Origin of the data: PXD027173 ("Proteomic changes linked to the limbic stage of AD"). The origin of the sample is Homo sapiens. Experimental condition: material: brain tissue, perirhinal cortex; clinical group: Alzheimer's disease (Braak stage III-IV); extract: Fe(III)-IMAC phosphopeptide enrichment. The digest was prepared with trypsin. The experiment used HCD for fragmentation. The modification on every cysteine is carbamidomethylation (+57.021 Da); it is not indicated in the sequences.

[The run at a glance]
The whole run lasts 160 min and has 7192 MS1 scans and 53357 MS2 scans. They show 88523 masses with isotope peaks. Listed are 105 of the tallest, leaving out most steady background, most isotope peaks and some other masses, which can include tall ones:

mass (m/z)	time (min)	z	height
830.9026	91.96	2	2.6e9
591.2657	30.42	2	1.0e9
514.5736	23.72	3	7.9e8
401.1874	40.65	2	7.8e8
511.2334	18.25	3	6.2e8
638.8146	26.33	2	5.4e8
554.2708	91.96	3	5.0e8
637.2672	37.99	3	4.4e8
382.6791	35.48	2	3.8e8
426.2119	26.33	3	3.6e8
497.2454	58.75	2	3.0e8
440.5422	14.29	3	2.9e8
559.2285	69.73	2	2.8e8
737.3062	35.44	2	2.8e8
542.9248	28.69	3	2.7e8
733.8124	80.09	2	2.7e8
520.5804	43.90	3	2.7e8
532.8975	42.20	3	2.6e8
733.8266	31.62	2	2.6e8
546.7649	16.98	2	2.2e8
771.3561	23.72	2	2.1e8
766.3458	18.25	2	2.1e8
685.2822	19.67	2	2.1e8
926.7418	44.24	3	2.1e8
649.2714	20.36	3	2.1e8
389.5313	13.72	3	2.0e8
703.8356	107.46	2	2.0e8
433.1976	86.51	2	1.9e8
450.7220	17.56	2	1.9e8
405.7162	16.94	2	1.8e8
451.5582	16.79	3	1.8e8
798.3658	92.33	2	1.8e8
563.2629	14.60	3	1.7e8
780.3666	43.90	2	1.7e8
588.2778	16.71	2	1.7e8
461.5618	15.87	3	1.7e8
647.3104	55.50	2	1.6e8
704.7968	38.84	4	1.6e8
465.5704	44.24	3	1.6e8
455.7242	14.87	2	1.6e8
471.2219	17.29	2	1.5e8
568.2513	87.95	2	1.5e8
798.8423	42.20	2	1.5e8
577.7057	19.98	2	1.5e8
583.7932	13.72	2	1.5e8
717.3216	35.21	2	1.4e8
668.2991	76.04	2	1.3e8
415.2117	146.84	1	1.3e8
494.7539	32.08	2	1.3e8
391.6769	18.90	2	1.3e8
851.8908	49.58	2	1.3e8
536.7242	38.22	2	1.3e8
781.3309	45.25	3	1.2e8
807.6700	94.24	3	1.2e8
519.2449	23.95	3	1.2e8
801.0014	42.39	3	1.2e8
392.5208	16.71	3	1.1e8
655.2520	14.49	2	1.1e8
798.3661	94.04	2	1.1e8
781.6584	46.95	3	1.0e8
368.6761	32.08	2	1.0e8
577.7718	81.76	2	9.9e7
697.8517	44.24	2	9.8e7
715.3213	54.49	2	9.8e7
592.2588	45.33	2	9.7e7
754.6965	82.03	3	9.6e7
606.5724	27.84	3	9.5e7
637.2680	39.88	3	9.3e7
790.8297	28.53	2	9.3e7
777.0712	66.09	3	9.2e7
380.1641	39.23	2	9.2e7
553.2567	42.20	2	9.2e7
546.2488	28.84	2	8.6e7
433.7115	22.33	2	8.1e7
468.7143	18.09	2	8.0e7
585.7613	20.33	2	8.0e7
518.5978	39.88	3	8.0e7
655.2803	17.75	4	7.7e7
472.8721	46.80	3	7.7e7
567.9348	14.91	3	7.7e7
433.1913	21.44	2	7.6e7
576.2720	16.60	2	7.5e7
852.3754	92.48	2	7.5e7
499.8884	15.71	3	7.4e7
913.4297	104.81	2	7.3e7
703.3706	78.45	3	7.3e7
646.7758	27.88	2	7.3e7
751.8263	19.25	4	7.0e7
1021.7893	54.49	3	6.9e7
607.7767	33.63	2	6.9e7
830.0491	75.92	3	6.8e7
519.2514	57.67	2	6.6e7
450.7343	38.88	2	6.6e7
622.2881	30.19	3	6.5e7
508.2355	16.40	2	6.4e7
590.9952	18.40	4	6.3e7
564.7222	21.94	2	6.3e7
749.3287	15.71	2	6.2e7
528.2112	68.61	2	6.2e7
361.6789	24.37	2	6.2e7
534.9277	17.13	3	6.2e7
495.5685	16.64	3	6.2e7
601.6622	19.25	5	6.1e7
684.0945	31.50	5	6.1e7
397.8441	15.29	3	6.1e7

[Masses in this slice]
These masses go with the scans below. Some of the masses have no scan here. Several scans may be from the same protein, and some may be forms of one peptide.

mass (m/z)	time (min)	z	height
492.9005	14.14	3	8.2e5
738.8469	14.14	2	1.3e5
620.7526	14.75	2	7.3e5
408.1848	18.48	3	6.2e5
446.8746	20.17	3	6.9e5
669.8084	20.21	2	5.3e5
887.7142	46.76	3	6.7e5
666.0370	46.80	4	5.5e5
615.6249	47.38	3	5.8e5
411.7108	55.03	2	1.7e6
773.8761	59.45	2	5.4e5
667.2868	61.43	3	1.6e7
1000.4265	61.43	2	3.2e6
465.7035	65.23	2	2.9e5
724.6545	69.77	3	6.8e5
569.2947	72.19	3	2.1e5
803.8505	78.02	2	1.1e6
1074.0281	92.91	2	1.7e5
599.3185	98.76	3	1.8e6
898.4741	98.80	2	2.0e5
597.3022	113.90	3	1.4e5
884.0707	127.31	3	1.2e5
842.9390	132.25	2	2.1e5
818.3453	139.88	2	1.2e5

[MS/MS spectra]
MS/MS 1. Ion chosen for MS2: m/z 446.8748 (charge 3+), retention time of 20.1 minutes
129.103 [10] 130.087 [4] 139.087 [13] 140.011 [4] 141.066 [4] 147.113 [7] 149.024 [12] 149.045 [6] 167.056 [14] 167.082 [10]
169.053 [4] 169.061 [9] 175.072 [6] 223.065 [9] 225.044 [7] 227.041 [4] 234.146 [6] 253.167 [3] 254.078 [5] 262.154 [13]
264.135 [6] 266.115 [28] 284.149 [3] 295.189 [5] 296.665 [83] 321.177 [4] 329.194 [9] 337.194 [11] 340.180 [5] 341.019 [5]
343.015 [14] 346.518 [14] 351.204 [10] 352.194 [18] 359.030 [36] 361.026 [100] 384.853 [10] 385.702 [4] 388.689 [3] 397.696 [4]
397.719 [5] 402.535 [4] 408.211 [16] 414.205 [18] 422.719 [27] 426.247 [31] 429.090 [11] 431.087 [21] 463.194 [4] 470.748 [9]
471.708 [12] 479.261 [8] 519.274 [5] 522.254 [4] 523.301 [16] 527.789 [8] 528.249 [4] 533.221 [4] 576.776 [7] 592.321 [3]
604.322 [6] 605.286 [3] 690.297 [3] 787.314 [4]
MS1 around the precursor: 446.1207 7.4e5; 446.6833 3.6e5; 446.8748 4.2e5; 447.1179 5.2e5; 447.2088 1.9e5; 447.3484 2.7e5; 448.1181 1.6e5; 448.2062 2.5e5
Best candidate: EGPLRS(+79.97)PNSSSK, 99%
Protein: Band 4.1-like protein 4B (EPB41L4B, Q9H329)
Fragment ions: {"y1-H2O": 129.10, "y1-NH3": 130.09, "y1": 147.11, "b2-H2O": 169.06, "y2": 234.15, "b3-H2O": 266.12, "y3": 321.18, "y10+++": 384.85, "y4": 408.21, "y8-H3PO4++": 422.72, "y8-NH3++": 463.19, "y8++": 471.71, "y9-H3PO4++": 479.26, "y5": 522.25, "y10-H3PO4++": 527.79, "y9++": 528.25, "y10++": 576.78, "y11++": 605.29}

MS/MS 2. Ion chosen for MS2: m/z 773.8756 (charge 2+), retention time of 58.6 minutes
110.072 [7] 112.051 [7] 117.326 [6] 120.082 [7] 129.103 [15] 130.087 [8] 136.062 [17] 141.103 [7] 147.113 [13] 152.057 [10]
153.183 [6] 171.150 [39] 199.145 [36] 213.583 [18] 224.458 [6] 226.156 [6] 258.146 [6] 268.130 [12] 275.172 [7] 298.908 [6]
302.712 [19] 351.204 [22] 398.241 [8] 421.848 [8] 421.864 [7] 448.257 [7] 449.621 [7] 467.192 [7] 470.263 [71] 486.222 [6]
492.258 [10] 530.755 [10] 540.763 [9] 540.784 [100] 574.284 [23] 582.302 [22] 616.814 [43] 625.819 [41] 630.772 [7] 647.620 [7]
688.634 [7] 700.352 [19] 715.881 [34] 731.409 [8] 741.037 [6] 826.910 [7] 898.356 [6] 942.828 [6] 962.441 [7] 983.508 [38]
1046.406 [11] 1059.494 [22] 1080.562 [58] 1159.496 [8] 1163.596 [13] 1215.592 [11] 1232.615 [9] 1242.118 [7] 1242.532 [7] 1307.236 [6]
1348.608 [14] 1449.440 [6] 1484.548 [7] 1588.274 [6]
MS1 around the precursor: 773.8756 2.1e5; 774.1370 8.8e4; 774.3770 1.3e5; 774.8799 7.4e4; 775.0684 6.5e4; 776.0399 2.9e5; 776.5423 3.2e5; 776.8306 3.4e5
Best candidate: VVST(+79.97)PPSVTEPPEK, 98%
Protein: A-kinase anchor protein 1, mitochondrial (AKAP1, Q92667)
Fragment ions: {"y1-H2O": 129.10, "y1-NH3": 130.09, "y1": 147.11, "a2": 171.15, "b2": 199.15, "y2-H2O": 258.15, "b4": 467.19, "y4": 470.26, "y9++": 492.26, "y10++": 540.78, "y11-H3PO4++": 582.30, "y12-H3PO4++": 625.82, "y6": 700.35, "y9": 983.51, "y10": 1080.56, "y11-H3PO4": 1163.60, "y12": 1348.61}

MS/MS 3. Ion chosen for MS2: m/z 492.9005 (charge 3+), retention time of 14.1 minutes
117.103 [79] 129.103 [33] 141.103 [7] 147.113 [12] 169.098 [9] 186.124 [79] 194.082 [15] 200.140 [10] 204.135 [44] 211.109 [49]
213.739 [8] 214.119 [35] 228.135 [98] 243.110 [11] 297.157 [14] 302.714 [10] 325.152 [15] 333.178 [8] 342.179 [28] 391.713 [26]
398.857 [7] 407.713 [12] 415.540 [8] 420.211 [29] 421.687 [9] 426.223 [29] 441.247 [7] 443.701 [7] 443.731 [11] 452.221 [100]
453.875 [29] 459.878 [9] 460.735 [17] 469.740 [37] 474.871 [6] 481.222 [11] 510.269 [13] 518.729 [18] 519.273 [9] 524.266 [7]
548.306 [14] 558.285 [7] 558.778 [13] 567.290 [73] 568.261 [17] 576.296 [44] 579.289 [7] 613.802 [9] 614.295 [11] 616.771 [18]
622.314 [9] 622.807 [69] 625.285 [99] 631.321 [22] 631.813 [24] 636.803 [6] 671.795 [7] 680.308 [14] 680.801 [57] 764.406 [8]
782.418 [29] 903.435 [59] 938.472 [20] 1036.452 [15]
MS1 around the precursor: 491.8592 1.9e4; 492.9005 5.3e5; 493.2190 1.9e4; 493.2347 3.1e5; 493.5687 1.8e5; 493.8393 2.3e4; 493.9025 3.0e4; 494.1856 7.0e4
Best candidate: VQNVSS(+79.97)PHKSEGK, 98%
Protein: Band 4.1-like protein 4B (EPB41L4B, Q9H329)
Fragment ions: {"y1-H2O": 129.10, "y1": 147.11, "y2-H2O": 186.12, "a2": 200.14, "y2": 204.14, "b2-NH3": 211.11, "int NV": 214.12, "b2": 228.14, "int QN": 243.11, "b3-NH3": 325.15, "y3": 333.18, "b3": 342.18, "y7++": 391.71, "y4": 420.21, "y8-H3PO4++": 426.22, "b4": 441.25, "y12+++": 459.88, "y9-H3PO4++": 469.74, "b5-H2O": 510.27, "y9++": 518.73, "y10-H3PO4++": 519.27, "y5": 548.31, "y10++": 568.26, "y11-H3PO4++": 576.30, "int PHKSE": 579.29, "y11-NH3++": 616.77, "y11++": 625.29, "y12-H2O++": 680.31, "y12-NH3++": 680.80, "y7-H2O": 764.41, "y7": 782.42, "y9-H3PO4": 938.47, "y9": 1036.45}

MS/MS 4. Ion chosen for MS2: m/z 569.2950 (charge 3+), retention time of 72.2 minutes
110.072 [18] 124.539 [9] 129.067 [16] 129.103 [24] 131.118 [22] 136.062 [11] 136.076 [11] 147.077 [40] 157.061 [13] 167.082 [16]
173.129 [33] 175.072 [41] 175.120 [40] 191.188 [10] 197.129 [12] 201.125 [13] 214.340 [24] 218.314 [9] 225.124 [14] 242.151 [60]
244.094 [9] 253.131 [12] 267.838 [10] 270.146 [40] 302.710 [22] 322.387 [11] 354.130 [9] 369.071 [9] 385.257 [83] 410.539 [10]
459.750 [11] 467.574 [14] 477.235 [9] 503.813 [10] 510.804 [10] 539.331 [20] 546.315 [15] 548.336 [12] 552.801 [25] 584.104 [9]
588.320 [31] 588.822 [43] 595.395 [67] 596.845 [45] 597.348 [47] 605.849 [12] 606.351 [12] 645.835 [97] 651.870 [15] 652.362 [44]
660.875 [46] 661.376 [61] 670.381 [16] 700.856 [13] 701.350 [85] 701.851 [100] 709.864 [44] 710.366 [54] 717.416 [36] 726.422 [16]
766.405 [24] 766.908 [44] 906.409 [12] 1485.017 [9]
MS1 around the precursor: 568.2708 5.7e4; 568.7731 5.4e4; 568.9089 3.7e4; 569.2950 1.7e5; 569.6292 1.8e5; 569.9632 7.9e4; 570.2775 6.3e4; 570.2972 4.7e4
Best candidate: SSLQDASVRS(+79.97)PIPIR, 95%
Protein: Band 4.1-like protein 4B (EPB41L4B, Q9H329)
Fragment ions: {"a2": 147.08, "b2-H2O": 157.06, "int SL-CO": 173.13, "b2": 175.07, "y1": 175.12, "int SL": 201.13, "int LQ": 242.15, "int QD": 244.09, "b3-H2O": 270.15, "y3": 385.26, "y7++": 459.75, "y9-H3PO4++": 503.81, "y10-H3PO4++": 539.33, "y9++": 552.80, "y10++": 588.32, "y10++ isotope": 588.82, "y5": 595.40, "y11-H3PO4++": 596.85, "y11-H3PO4++ isotope": 597.35, "y11++": 645.84, "y12-H3PO4++": 660.88, "y12-H3PO4++ isotope": 661.38, "y12-H2O++": 700.86, "y12-NH3++": 701.35, "y12-NH3++ isotope": 701.85, "y12++": 709.86, "y12++ isotope": 710.37, "y13-H3PO4++": 717.42, "y13++": 766.41, "y13++ isotope": 766.91}

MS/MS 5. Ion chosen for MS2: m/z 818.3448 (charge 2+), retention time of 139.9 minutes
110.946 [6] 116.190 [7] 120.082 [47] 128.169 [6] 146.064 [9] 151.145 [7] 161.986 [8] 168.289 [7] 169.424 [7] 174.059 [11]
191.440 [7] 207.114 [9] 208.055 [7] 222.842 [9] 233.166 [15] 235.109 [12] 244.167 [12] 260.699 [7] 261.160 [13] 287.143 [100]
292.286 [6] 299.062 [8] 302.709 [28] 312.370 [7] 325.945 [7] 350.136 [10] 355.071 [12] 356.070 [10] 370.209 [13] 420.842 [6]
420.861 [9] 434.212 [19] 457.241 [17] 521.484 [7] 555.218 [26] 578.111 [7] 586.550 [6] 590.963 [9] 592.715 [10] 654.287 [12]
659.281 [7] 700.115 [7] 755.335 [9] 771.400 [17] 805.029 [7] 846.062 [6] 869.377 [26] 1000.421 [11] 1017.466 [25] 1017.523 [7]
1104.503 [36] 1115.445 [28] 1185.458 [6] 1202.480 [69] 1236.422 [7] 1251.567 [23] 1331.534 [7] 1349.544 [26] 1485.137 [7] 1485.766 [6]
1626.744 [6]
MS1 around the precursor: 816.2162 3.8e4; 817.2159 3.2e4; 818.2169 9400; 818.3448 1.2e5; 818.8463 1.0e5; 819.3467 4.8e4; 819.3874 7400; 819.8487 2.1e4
Best candidate: (+42.01)-MIFSDMNTVSGS(+79.97)PK, 98%
Protein: Isoform 5 of Liprin-alpha-2 (PPFIA2, O75334-5)
Fragment ions: {"Imm-F": 120.08, "a1": 146.06, "b1": 174.06, "int FS-CO": 207.11, "int IF-CO": 233.17, "int FS": 235.11, "y2": 244.17, "int IF": 261.16, "b2": 287.14, "int FSD": 350.14, "y4-H3PO4": 370.21, "b3": 434.21, "y5-H3PO4": 457.24, "y5": 555.22, "y6": 654.29, "y7": 755.34, "y8-H3PO4": 771.40, "y8": 869.38, "y9": 1000.42, "y10-H3PO4": 1017.47, "y11-H3PO4": 1104.50, "y10": 1115.45, "y11-NH3": 1185.46, "y11": 1202.48, "y12-H3PO4": 1251.57, "y12-H2O": 1331.53, "y12": 1349.54}

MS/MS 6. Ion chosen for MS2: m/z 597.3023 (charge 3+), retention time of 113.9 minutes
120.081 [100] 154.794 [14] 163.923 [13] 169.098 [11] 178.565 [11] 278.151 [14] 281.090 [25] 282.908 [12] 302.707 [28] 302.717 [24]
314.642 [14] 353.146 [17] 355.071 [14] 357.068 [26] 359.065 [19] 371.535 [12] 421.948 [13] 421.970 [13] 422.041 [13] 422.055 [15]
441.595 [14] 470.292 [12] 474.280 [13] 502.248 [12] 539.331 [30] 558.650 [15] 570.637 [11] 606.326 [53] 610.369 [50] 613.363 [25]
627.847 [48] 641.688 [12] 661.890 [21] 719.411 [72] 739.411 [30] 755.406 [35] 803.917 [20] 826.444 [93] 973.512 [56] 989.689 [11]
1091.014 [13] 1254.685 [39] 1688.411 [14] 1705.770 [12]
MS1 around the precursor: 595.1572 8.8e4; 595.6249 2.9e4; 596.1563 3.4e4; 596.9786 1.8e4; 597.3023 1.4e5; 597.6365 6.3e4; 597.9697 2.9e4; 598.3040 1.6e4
Best candidate: LS(+79.97)PGTPALFSEAAAHLK, 99%
Protein: Band 4.1-like protein 4B (EPB41L4B, Q9H329)
Fragment ions: {"Imm-F": 120.08, "int PA": 169.10, "b2": 281.09, "y5": 539.33, "b7-H3PO4": 606.33, "y6": 610.37, "y12++": 627.85, "b8-H3PO4": 719.41, "y7": 739.41, "y15++": 755.41, "y8": 826.44, "y9": 973.51, "y12": 1254.69}

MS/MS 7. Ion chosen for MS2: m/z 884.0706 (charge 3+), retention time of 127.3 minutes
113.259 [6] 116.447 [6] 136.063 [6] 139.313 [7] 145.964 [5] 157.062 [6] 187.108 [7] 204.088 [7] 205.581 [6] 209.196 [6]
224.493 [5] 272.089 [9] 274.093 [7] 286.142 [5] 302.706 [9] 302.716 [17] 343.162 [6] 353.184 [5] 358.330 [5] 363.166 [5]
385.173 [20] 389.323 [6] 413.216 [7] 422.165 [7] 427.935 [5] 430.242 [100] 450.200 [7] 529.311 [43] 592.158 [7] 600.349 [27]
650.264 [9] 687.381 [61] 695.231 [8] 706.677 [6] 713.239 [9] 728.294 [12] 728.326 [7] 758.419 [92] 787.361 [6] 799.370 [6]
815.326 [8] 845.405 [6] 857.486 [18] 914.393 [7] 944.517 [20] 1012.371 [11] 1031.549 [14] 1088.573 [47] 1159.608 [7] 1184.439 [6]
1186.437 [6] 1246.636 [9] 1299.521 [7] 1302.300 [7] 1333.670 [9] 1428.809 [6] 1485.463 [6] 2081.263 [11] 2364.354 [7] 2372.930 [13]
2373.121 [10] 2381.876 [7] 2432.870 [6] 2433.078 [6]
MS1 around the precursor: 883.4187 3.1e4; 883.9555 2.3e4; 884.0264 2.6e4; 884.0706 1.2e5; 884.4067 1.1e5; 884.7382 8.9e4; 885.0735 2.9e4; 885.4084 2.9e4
Best candidate: DSS(+79.97)LTEMSVSSISSAGSSVASAVPSAR, 45%; or DS(+79.97)SLTEMSVSSISSAGSSVASAVPSAR, 40%; or DSSLT(+79.97)EMSVSSISSAGSSVASAVPSAR, 10%
Too few site-determining ions to place the modification firmly.
Protein: Serine/threonine-protein kinase MARK1 (MARK1, Q9P0L2)
Fragment ions (first sequence): {"int SV": 187.11, "b3-H3PO4": 272.09, "b4-H3PO4": 385.17, "y4-NH3": 413.22, "y4": 430.24, "y5": 529.31, "y6": 600.35, "y7": 687.38, "b6-H2O": 695.23, "b6": 713.24, "y8": 758.42, "y9": 857.49, "y10": 944.52, "b9-H2O": 1012.37, "y11": 1031.55, "y12": 1088.57, "y13": 1159.61, "b11-H2O": 1186.44, "y14": 1246.64, "b12-H2O": 1299.52, "y15": 1333.67}

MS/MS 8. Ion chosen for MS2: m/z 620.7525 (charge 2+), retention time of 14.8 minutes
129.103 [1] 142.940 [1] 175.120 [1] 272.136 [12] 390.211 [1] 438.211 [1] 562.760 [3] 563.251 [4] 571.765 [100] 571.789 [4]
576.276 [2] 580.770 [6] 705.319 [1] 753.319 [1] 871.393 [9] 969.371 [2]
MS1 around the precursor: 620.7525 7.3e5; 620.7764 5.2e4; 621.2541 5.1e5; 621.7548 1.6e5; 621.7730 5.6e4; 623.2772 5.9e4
Best candidate: RDPS(+79.97)EGEASGR, 99%
Protein: Serine/threonine-protein kinase MARK1 (MARK1, Q9P0L2)
Fragment ions: {"y1": 175.12, "b2": 272.14, "y4": 390.21, "b4-H3PO4": 438.21, "p-H3PO4++": 571.77, "y6": 576.28, "y7": 705.32, "b7-H3PO4": 753.32, "y9-H3PO4": 871.39, "y9": 969.37}

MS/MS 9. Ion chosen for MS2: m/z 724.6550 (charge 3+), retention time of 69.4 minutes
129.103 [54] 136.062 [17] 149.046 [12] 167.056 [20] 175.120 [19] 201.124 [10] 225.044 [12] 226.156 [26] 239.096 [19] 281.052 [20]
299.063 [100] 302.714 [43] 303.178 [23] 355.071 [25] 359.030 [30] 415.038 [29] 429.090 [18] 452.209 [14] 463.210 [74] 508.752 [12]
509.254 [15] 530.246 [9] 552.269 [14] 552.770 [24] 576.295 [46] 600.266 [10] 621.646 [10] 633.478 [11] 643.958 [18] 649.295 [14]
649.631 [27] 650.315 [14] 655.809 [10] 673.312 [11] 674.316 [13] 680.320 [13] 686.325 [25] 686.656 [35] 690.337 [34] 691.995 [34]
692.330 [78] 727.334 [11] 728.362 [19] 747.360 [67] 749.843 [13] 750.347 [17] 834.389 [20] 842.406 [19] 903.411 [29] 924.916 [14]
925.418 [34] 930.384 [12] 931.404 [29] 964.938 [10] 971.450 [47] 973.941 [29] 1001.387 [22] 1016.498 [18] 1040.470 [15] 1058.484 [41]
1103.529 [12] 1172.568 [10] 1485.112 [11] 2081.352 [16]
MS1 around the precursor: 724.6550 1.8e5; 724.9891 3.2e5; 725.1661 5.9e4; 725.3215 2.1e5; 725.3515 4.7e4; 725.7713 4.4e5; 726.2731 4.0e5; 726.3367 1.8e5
Best candidate: KPPEFEGGESLS(+79.97)SGNLCQR, 98%
Protein: Serine/threonine-protein kinase MARK1 (MARK1, Q9P0L2)
Fragment ions: {"y1": 175.12, "int SL": 201.12, "b2": 226.16, "y2": 303.18, "y8-H3PO4++": 452.21, "y3": 463.21, "y9-H3PO4++": 508.75, "y9-H3PO4++ isotope": 509.25, "y10-H3PO4++": 552.27, "y4": 576.30, "int PPEFE": 600.27, "y5-NH3": 673.31, "y5": 690.34, "p-H3PO4+++": 692.00, "p-H3PO4+++ isotope": 692.33, "b6": 728.36, "y6": 747.36, "b15-H3PO4++": 749.84, "b15-H3PO4++ isotope": 750.35, "y7": 834.39, "b8": 842.41, "y8-H3PO4": 903.41, "y17-H3PO4++": 924.92, "b9": 971.45, "y8": 1001.39, "y9-H3PO4": 1016.50, "b10-H2O": 1040.47, "b10": 1058.48, "y10-H3PO4": 1103.53}

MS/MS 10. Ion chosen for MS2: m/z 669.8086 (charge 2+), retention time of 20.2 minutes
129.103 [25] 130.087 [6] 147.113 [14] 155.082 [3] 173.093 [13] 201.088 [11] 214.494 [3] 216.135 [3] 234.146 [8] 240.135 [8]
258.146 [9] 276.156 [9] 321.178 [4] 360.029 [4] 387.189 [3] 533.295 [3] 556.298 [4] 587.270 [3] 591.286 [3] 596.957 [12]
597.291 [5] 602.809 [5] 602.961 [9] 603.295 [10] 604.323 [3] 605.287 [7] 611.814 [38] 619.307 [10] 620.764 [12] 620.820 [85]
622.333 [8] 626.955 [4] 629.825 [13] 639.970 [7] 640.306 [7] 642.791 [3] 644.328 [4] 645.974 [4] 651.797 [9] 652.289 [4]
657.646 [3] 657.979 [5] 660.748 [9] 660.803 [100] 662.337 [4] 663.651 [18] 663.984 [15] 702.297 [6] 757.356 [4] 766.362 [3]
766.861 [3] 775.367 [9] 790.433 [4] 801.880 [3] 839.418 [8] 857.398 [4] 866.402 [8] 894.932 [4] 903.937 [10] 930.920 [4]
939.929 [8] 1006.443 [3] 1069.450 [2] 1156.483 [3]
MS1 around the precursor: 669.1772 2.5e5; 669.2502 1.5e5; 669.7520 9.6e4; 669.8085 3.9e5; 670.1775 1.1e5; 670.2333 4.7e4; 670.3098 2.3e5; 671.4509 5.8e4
Same neutral mass as scan 1, at another charge and at about the same time. Recurring here: scan 1's y1, y2, y3 and y11++.
Best candidate: EGPLRS(+79.97)PNSSSK, 90%
Protein: Band 4.1-like protein 4B (EPB41L4B, Q9H329)
Fragment ions: {"y1-H2O": 129.10, "y1-NH3": 130.09, "y1": 147.11, "int GP": 155.08, "y2-H2O": 216.14, "y2": 234.15, "y3": 321.18, "y11-H3PO4++": 556.30, "y11++": 605.29, "y6": 619.31, "p-H3PO4++": 620.82, "b6-H3PO4": 622.33, "p-H2O++": 660.80, "b6-H2O": 702.30}

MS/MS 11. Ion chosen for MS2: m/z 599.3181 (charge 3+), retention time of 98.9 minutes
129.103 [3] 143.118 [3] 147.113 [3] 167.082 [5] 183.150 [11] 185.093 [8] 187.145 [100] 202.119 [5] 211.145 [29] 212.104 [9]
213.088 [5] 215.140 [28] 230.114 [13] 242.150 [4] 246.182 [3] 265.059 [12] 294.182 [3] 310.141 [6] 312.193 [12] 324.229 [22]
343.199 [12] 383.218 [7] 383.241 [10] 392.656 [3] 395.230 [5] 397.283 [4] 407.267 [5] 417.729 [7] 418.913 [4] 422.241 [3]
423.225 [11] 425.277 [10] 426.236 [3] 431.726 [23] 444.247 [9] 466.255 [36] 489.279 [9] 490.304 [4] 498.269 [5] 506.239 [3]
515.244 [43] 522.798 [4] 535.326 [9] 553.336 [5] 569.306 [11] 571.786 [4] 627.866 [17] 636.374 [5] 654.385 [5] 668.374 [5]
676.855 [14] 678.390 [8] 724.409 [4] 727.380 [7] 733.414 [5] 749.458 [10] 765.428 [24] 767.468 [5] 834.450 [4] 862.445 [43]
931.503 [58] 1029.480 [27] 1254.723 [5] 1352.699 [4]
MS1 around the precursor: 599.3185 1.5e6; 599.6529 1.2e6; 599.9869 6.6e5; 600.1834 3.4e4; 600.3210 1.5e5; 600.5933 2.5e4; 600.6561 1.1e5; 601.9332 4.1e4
Best candidate: TLQTPLLPS(+79.97)PVADHVK, 99%
Protein: Band 4.1-like protein 4B (EPB41L4B, Q9H329)
Fragment ions: {"y1-H2O": 129.10, "y1": 147.11, "int PL-CO": 183.15, "a2": 187.15, "int QT-CO": 202.12, "int PL": 211.15, "int QT-H2O": 212.10, "b2": 215.14, "int QT": 230.11, "int LQ": 242.15, "y2": 246.18, "int PS(+79.97)": 265.06, "int TPL-H2O": 294.18, "int TPL": 312.19, "int PLL": 324.23, "b3": 343.20, "y7++": 383.22, "y3": 383.24, "y8-H3PO4++": 417.73, "int TPLL": 425.28, "b4-H2O": 426.24, "b4": 444.25, "y9-H3PO4++": 466.26, "y4": 498.27, "y9-H2O++": 506.24, "y9++": 515.24, "y10-H3PO4++": 522.80, "y5": 569.31, "y10++": 571.79, "y12-H3PO4++": 627.87, "b6-H2O": 636.37, "b6": 654.39, "y6": 668.37, "y12++": 676.86, "y13-H3PO4++": 678.39, "y13++": 727.38, "b7-H2O": 749.46, "y7": 765.43, "b7": 767.47, "y8-H3PO4": 834.45, "y9-H3PO4": 931.50, "y9": 1029.48, "y12-H3PO4": 1254.72, "y12": 1352.70}

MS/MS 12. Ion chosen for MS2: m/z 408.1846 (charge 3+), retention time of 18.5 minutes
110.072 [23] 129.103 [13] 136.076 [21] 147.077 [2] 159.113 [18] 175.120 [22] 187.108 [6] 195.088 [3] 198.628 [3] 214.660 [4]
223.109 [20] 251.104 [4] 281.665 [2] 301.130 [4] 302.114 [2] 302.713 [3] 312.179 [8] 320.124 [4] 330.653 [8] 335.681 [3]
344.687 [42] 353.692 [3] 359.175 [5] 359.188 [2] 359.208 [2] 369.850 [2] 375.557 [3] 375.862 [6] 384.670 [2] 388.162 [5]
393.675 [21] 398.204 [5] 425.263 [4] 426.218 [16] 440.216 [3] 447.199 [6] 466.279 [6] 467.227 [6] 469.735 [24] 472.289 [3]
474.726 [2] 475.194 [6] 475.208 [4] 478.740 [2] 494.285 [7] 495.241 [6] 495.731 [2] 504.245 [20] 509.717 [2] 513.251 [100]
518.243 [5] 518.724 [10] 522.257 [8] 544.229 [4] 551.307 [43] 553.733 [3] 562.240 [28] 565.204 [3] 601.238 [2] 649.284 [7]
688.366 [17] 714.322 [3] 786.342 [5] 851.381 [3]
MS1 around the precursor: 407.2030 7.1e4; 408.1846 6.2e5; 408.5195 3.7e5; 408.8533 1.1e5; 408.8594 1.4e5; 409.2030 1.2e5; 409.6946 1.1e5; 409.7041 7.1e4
Best candidate: VSSYHGS(+79.97)LHR, 99%
Protein: Frizzled-3 (FZD3, Q9NPG1)
Fragment ions: {"Imm-H": 110.07, "Imm-Y": 136.08, "a2": 159.11, "y1": 175.12, "b2": 187.11, "int HG": 195.09, "int SY-CO": 223.11, "int SY": 251.10, "int YH": 301.13, "y2": 312.18, "y6-H3PO4++": 344.69, "y6-H2O++": 384.67, "int SYH": 388.16, "y6++": 393.68, "y3": 425.26, "y7-H3PO4++": 426.22, "y8-H3PO4++": 469.74, "int SSYH": 475.19, "y7++": 475.21, "y4-H3PO4": 494.29, "y8-H2O++": 509.72, "y9-H3PO4++": 513.25, "y8++": 518.72, "y5-H3PO4": 551.31, "y9++": 562.24, "y5": 649.28, "y6-H3PO4": 688.37, "y6": 786.34}

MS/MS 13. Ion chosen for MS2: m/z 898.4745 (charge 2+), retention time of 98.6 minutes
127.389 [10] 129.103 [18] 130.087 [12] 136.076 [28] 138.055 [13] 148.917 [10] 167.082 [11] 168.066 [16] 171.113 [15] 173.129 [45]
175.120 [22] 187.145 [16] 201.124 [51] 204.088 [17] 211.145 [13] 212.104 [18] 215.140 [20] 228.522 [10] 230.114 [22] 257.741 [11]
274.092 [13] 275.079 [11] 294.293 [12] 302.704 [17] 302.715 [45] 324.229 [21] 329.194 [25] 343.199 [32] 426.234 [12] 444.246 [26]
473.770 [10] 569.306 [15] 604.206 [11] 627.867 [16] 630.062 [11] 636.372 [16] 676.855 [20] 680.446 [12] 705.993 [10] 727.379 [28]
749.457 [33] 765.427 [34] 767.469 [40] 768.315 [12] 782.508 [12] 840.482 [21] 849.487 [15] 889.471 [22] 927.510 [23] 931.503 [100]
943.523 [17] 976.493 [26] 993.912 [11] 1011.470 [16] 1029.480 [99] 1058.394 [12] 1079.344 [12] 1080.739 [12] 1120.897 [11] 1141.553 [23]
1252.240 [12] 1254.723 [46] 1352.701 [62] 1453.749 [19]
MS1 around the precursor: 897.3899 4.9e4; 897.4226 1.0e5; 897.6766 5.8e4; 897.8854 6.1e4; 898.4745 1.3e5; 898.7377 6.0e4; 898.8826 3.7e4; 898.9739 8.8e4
The same neutral mass as scan 11, at another charge and at about the same time. The peaks in common include that scan's b4, b7, y5, y7, y9, y12, y12++ and y13++.
Best candidate: TLQTPLLPS(+79.97)PVADHVK, 90%
Protein: Band 4.1-like protein 4B (EPB41L4B, Q9H329)
Fragment ions: {"y1-H2O": 129.10, "y1-NH3": 130.09, "int VA": 171.11, "a2": 187.15, "int PL": 211.15, "int QT-H2O": 212.10, "b2": 215.14, "int QT": 230.11, "int PLL": 324.23, "b3": 343.20, "b4-H2O": 426.23, "b4": 444.25, "y5": 569.31, "y12-H3PO4++": 627.87, "b6-H2O": 636.37, "y12++": 676.86, "y13++": 727.38, "b7-H2O": 749.46, "y7": 765.43, "b7": 767.47, "p-H3PO4++": 849.49, "p-H2O++": 889.47, "y9-H3PO4": 931.50, "y9-H2O": 1011.47, "y9": 1029.48, "y12-H3PO4": 1254.72, "y12": 1352.70, "y13": 1453.75}

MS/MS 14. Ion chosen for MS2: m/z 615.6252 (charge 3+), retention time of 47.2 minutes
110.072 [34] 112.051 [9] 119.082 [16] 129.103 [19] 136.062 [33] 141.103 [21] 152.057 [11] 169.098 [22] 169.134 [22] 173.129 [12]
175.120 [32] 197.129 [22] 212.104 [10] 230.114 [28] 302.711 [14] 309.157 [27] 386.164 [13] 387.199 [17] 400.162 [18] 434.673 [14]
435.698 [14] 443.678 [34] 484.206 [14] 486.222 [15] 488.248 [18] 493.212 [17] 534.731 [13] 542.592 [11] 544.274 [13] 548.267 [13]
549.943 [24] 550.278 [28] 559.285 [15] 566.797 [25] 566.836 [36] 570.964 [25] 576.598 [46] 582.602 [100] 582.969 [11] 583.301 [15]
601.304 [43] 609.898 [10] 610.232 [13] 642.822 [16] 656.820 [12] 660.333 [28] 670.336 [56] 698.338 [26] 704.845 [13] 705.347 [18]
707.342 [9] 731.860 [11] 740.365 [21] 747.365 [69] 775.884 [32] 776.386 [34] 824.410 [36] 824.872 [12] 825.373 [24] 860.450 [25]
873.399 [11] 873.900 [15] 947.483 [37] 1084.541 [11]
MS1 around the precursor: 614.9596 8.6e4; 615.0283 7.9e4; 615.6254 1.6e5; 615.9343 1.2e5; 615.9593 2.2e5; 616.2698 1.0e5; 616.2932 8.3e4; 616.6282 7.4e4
Best candidate: VPAAS(+79.97)PSAHSISTATPDR, 99%
Protein: Serine/threonine-protein kinase MARK1 (MARK1, Q9P0L2)
Fragment ions: {"Imm-H": 110.07, "a2": 169.13, "y1": 175.12, "b2": 197.13, "y3": 387.20, "b10-H2O++": 484.21, "y4": 488.25, "b10++": 493.21, "y5": 559.29, "y17+++": 582.60, "p-H3PO4+++": 582.97, "p-H3PO4+++ isotope": 583.30, "y6": 660.33, "y13++": 670.34, "y14-H3PO4++": 704.85, "y14-H3PO4++ isotope": 705.35, "y15-H3PO4++": 740.37, "y7": 747.37, "y16-H3PO4++": 775.88, "y16-H3PO4++ isotope": 776.39, "y17-H3PO4++": 824.41, "y16++": 824.87, "y16++ isotope": 825.37, "y8": 860.45, "y17++": 873.40, "y17++ isotope": 873.90, "y9": 947.48, "y10": 1084.54}

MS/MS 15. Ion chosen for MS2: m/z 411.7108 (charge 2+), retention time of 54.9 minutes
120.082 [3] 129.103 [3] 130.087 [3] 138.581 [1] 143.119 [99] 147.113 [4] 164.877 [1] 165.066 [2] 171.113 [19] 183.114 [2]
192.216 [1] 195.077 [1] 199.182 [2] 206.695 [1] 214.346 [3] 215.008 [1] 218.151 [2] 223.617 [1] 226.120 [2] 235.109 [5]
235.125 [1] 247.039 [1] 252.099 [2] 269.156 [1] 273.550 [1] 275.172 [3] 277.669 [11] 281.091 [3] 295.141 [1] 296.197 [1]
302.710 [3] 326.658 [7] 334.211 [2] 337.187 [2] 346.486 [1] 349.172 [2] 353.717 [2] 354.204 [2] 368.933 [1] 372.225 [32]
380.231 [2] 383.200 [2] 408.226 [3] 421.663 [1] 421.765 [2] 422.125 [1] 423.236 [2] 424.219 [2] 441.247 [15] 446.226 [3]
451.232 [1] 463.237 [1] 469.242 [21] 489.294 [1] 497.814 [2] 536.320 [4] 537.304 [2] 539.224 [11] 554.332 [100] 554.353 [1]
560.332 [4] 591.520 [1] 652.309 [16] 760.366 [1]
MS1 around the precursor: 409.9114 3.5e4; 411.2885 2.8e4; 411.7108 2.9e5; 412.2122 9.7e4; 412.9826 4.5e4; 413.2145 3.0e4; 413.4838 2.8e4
Best candidate: GLLS(+79.97)PGAK, 99%
Protein: Band 4.1-like protein 4B (EPB41L4B, Q9H329)
Fragment ions: {"y1-H2O": 129.10, "y1-NH3": 130.09, "a2": 143.12, "y1": 147.11, "b2": 171.11, "y2": 218.15, "int PGA": 226.12, "y3": 275.17, "y6-H3PO4++": 277.67, "int LS(+79.97)": 281.09, "y6++": 326.66, "y7-H3PO4++": 334.21, "y4": 372.23, "y7++": 383.20, "y5-H3PO4": 441.25, "y5": 539.22, "y6-H3PO4": 554.33, "y6": 652.31}

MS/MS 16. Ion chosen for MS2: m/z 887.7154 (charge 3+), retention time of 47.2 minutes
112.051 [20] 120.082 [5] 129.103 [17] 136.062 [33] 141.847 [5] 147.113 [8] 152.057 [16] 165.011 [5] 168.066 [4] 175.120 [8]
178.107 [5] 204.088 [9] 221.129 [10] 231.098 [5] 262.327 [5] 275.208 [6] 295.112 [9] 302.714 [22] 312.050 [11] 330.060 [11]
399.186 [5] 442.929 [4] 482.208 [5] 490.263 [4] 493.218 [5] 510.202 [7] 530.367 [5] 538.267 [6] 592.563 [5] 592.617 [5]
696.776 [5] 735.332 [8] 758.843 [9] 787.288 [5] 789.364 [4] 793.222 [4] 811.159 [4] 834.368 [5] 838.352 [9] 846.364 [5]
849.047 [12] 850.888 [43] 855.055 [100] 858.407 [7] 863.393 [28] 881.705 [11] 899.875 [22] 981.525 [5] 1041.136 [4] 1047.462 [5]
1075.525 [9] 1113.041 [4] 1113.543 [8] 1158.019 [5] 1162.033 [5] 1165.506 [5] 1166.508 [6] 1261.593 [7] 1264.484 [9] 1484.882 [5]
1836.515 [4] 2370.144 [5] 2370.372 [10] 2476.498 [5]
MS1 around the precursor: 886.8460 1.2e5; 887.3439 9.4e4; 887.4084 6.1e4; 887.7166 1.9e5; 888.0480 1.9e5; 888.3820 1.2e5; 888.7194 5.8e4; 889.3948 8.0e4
Best candidate: FTDKDQQPSGS(+79.97)EGEDDDAEAALKK, 85%; or FTDKDQQPS(+79.97)GSEGEDDDAEAALKK, 5%
Too few site-determining ions to place the modification firmly.
Protein: THUMP domain-containing protein 1 (THUMPD1, Q9NXG2)
Fragment ions (first sequence): {"Imm-F": 120.08, "y1-H2O": 129.10, "y1": 147.11, "a2": 221.13, "y2": 275.21, "y5": 530.37, "y10++": 538.27, "b6": 735.33, "y15-H3PO4++": 758.84, "b7-NH3": 846.36, "y17-H3PO4++": 850.89, "p-H3PO4+++": 855.06, "b7": 863.39, "p-H2O+++": 881.71, "y17++": 899.88, "y10": 1075.53, "y22-H3PO4++": 1158.02, "y12": 1261.59}

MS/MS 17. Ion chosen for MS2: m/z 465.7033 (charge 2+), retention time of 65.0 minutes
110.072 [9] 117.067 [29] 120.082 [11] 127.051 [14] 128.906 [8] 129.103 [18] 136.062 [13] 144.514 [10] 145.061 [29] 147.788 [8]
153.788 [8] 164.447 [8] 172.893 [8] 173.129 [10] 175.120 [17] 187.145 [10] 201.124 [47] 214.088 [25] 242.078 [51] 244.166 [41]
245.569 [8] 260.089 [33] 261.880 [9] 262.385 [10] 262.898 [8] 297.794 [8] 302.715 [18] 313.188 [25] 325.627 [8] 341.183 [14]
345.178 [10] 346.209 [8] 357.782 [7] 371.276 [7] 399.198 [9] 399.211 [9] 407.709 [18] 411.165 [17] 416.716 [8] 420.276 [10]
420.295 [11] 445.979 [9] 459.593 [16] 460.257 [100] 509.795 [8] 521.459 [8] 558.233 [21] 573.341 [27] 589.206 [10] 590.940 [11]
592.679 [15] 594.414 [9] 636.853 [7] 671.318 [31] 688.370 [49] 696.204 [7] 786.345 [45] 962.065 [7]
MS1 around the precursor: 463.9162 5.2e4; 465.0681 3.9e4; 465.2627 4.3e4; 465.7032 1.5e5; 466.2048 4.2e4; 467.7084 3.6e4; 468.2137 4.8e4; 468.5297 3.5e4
Best candidate: GSDLFS(+79.97)PK, 99%
Protein: Vacuolar protein sorting-associated protein 45 (VPS45, Q9NRW7)
Fragment ions: {"a2": 117.07, "Imm-F": 120.08, "b2-H2O": 127.05, "y1-H2O": 129.10, "b2": 145.06, "b3-H2O": 242.08, "y2": 244.17, "b3": 260.09, "y3-H3PO4": 313.19, "y3": 411.17, "p-H3PO4++": 416.72, "y4-H3PO4": 460.26, "y4": 558.23, "y5-H3PO4": 573.34, "y5": 671.32, "y6-H3PO4": 688.37, "y6": 786.35}

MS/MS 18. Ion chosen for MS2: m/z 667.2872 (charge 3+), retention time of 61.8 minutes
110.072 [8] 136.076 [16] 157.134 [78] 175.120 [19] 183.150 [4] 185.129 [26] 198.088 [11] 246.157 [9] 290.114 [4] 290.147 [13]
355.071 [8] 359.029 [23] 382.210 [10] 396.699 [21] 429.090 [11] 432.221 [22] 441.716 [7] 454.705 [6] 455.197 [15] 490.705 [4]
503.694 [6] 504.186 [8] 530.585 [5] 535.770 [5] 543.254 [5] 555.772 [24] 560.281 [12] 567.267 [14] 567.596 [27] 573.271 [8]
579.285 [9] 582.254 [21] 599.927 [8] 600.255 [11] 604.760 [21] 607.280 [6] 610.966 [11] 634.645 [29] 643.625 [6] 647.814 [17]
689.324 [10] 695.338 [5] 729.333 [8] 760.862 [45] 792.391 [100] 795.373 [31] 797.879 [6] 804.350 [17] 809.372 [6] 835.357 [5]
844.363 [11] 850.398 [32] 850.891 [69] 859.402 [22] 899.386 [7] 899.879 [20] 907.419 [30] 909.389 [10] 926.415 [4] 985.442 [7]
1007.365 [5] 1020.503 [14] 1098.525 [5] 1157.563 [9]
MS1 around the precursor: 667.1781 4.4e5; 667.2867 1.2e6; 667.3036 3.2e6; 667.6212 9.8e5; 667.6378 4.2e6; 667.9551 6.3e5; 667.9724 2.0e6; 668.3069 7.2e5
Best candidate: GSYLTHEAS(+79.97)GLDEQGEAR, 95%
Protein: Cell adhesion molecule 4 (CADM4, Q8NFZ8)
Fragment ions: {"Imm-H": 110.07, "Imm-Y": 136.08, "y1": 175.12, "y2": 246.16, "b3-H2O": 290.11, "y4": 432.22, "y5-NH3": 543.25, "y5": 560.28, "b12-H3PO4++": 607.28, "y6": 689.32, "y15-H3PO4++": 797.88, "y7": 804.35, "b8": 859.40, "b10-H3PO4": 985.44, "b11-H3PO4": 1098.53}

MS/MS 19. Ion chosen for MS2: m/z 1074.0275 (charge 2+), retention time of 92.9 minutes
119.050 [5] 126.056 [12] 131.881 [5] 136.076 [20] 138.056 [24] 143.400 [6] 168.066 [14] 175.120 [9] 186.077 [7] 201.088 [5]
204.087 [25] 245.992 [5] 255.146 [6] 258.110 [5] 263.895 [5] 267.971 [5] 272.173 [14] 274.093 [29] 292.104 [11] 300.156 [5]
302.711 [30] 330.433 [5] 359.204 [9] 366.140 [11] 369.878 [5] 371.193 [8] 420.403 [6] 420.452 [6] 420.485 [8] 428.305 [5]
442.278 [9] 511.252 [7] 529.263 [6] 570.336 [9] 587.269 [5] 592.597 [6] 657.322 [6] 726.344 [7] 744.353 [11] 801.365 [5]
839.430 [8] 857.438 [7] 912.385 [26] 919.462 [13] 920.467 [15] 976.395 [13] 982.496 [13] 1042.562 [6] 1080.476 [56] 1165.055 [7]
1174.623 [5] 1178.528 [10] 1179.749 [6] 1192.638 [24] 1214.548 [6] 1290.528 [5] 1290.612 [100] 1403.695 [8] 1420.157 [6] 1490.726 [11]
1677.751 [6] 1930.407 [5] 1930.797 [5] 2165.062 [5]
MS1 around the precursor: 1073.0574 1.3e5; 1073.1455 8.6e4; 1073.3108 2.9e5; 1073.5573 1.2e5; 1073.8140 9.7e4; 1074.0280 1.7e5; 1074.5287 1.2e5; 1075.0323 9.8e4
Best candidate: ALEQSQSLPLPAPTSTS(+79.97)PSR, 60%; or ALEQSQSLPLPAPTS(+79.97)TSPSR, 15%; or ALEQSQSLPLPAPTST(+79.97)SPSR, 5%; or none of these, 20%
Too few site-determining ions to place the modification firmly.
Protein: Guanine nucleotide exchange factor DBS (MCF2L, O15068)
Fragment ions (first sequence): {"y1": 175.12, "int EQ": 258.11, "y3": 359.20, "int LEQ": 371.19, "b5-H2O": 511.25, "b5": 529.26, "b6": 657.32, "b7-H2O": 726.34, "b7": 744.35, "b8-H2O": 839.43, "b8": 857.44, "y8": 912.39, "y10-H3PO4": 982.50, "y10": 1080.48, "y12-H3PO4": 1192.64, "y12": 1290.61, "y13": 1403.70, "y14": 1490.73}

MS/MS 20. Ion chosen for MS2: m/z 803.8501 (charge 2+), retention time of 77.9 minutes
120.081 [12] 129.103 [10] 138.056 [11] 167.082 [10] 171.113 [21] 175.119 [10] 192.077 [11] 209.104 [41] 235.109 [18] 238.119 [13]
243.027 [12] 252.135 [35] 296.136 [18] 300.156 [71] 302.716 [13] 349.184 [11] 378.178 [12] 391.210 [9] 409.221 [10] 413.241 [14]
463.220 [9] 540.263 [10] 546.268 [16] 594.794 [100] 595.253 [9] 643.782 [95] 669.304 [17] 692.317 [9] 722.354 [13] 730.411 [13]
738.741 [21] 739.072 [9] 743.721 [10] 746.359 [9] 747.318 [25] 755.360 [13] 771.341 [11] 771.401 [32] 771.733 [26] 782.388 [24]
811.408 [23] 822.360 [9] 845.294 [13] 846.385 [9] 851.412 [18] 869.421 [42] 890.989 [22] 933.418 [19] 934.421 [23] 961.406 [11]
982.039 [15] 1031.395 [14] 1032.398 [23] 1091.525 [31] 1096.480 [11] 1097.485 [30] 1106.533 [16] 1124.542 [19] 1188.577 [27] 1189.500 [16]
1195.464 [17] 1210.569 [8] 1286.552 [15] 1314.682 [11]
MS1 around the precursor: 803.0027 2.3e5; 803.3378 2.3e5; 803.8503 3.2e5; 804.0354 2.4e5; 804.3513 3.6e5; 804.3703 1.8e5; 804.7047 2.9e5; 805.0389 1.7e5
Best candidate: LGELYSVGESDKET(+79.97), 55%; or LGELYSVGES(+79.97)DKET, 45%
Too few site-determining ions to place the modification firmly.
Protein: Cadherin-8 (CDH8, P55286)
Fragment ions (first sequence): {"b2": 171.11, "b3": 300.16, "b4": 413.24, "y7": 845.29, "y8-H3PO4": 846.39, "y9-H3PO4": 933.42, "y9": 1031.40, "y10-H3PO4": 1096.48}

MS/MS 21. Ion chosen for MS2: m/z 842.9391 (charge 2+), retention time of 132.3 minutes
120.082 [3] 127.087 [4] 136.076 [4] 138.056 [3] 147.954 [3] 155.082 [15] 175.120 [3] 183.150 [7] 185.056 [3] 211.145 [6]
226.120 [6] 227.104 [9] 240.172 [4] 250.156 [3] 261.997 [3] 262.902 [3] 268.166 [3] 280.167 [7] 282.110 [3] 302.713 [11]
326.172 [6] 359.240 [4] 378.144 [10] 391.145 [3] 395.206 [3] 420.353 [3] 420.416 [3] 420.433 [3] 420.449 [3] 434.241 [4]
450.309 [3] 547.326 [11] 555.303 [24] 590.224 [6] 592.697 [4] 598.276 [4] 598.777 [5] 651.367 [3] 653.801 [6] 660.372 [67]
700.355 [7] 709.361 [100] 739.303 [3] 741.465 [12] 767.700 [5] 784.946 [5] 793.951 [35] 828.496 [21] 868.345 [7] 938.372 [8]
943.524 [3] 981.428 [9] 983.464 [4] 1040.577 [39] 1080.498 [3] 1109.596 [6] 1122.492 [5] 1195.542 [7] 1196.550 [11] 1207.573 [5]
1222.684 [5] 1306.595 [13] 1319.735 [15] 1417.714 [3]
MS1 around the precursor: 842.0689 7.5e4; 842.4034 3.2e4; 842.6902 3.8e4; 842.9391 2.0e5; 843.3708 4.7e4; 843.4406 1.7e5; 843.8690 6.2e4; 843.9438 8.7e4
Best candidate: GPLPLS(+79.97)PDSPATLLAR, 99%
Protein: Potassium/sodium hyperpolarization-activated cyclic nucleotide-gated channel 3 (HCN3, Q9P1Z3)
Fragment ions: {"a2": 127.09, "b2": 155.08, "y1": 175.12, "int PL-CO": 183.15, "int PL": 211.15, "a3": 240.17, "b3-H2O": 250.16, "b3": 268.17, "y3": 359.24, "int PLS(+79.97)": 378.14, "b6-H3PO4": 547.33, "y11-H3PO4++": 555.30, "int PLS(+79.97)PD": 590.22, "y13-H3PO4++": 660.37, "y13-H2O++": 700.36, "y13++": 709.36, "y7": 741.47, "p-H3PO4++": 793.95, "y8": 828.50, "y9": 943.52, "y10": 1040.58, "y11-H3PO4": 1109.60, "b12-H2O": 1195.54, "b12-H2O isotope": 1196.55, "y11": 1207.57, "y12-H3PO4": 1222.68, "y13-H3PO4": 1319.74, "y13": 1417.71}

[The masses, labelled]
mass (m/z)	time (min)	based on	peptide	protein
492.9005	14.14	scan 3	VQNVSS(+79.97)PHKSEGK	EPB41L4B
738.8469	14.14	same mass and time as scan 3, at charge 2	VQNVSS(+79.97)PHKSEGK	EPB41L4B
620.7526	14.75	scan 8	RDPS(+79.97)EGEASGR	MARK1
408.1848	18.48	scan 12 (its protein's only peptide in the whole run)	VSSYHGS(+79.97)LHR	FZD3 (rests on one peptide)
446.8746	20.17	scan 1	EGPLRS(+79.97)PNSSSK	EPB41L4B
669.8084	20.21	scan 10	EGPLRS(+79.97)PNSSSK	EPB41L4B
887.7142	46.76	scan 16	FTDKDQQPSGS(+79.97)EGEDDDAEAALKK (site uncertain)	THUMPD1
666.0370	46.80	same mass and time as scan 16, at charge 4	FTDKDQQPSGS(+79.97)EGEDDDAEAALKK (site uncertain)	THUMPD1
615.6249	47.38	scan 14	VPAAS(+79.97)PSAHSISTATPDR	MARK1
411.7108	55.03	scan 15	GLLS(+79.97)PGAK	EPB41L4B
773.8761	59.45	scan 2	VVST(+79.97)PPSVTEPPEK	AKAP1
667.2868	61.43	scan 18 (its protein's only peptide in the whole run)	GSYLTHEAS(+79.97)GLDEQGEAR	CADM4 (rests on one peptide)
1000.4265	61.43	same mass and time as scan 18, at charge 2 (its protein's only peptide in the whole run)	GSYLTHEAS(+79.97)GLDEQGEAR	CADM4 (rests on one peptide)
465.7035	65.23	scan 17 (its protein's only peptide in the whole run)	GSDLFS(+79.97)PK	VPS45 (rests on one peptide)
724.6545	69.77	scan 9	KPPEFEGGESLS(+79.97)SGNLCQR	MARK1
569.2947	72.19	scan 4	SSLQDASVRS(+79.97)PIPIR	EPB41L4B
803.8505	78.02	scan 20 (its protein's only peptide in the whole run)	LGELYSVGESDKET(+79.97) (site uncertain)	CDH8 (rests on one peptide)
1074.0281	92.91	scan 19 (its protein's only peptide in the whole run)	ALEQSQSLPLPAPTSTS(+79.97)PSR (site uncertain)	MCF2L (rests on one peptide)
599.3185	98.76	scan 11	TLQTPLLPS(+79.97)PVADHVK	EPB41L4B
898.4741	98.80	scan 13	TLQTPLLPS(+79.97)PVADHVK	EPB41L4B
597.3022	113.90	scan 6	LS(+79.97)PGTPALFSEAAAHLK	EPB41L4B
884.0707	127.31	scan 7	DSS(+79.97)LTEMSVSSISSAGSSVASAVPSAR (site uncertain)	MARK1
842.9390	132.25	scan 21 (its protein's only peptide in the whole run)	GPLPLS(+79.97)PDSPATLLAR	HCN3 (rests on one peptide)
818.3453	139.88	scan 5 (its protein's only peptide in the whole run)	(+42.01)-MIFSDMNTVSGS(+79.97)PK	PPFIA2 (rests on one peptide)

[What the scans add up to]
- Scans 1, 3, 4, 6, 10, 11, 13 and 15: 6 peptides of Band 4.1-like protein 4B (EPB41L4B, Q9H329). These scans cover residues 530-541, 546-562, 594-609, 641-655 and 721-741 of its 900 residues.
- Scans 7, 8, 9 and 14: 4 peptides of Serine/threonine-protein kinase MARK1 (MARK1, Q9P0L2). These scans cover residues 371-389, 522-548, 584-601 and 663-673 of its 795 residues.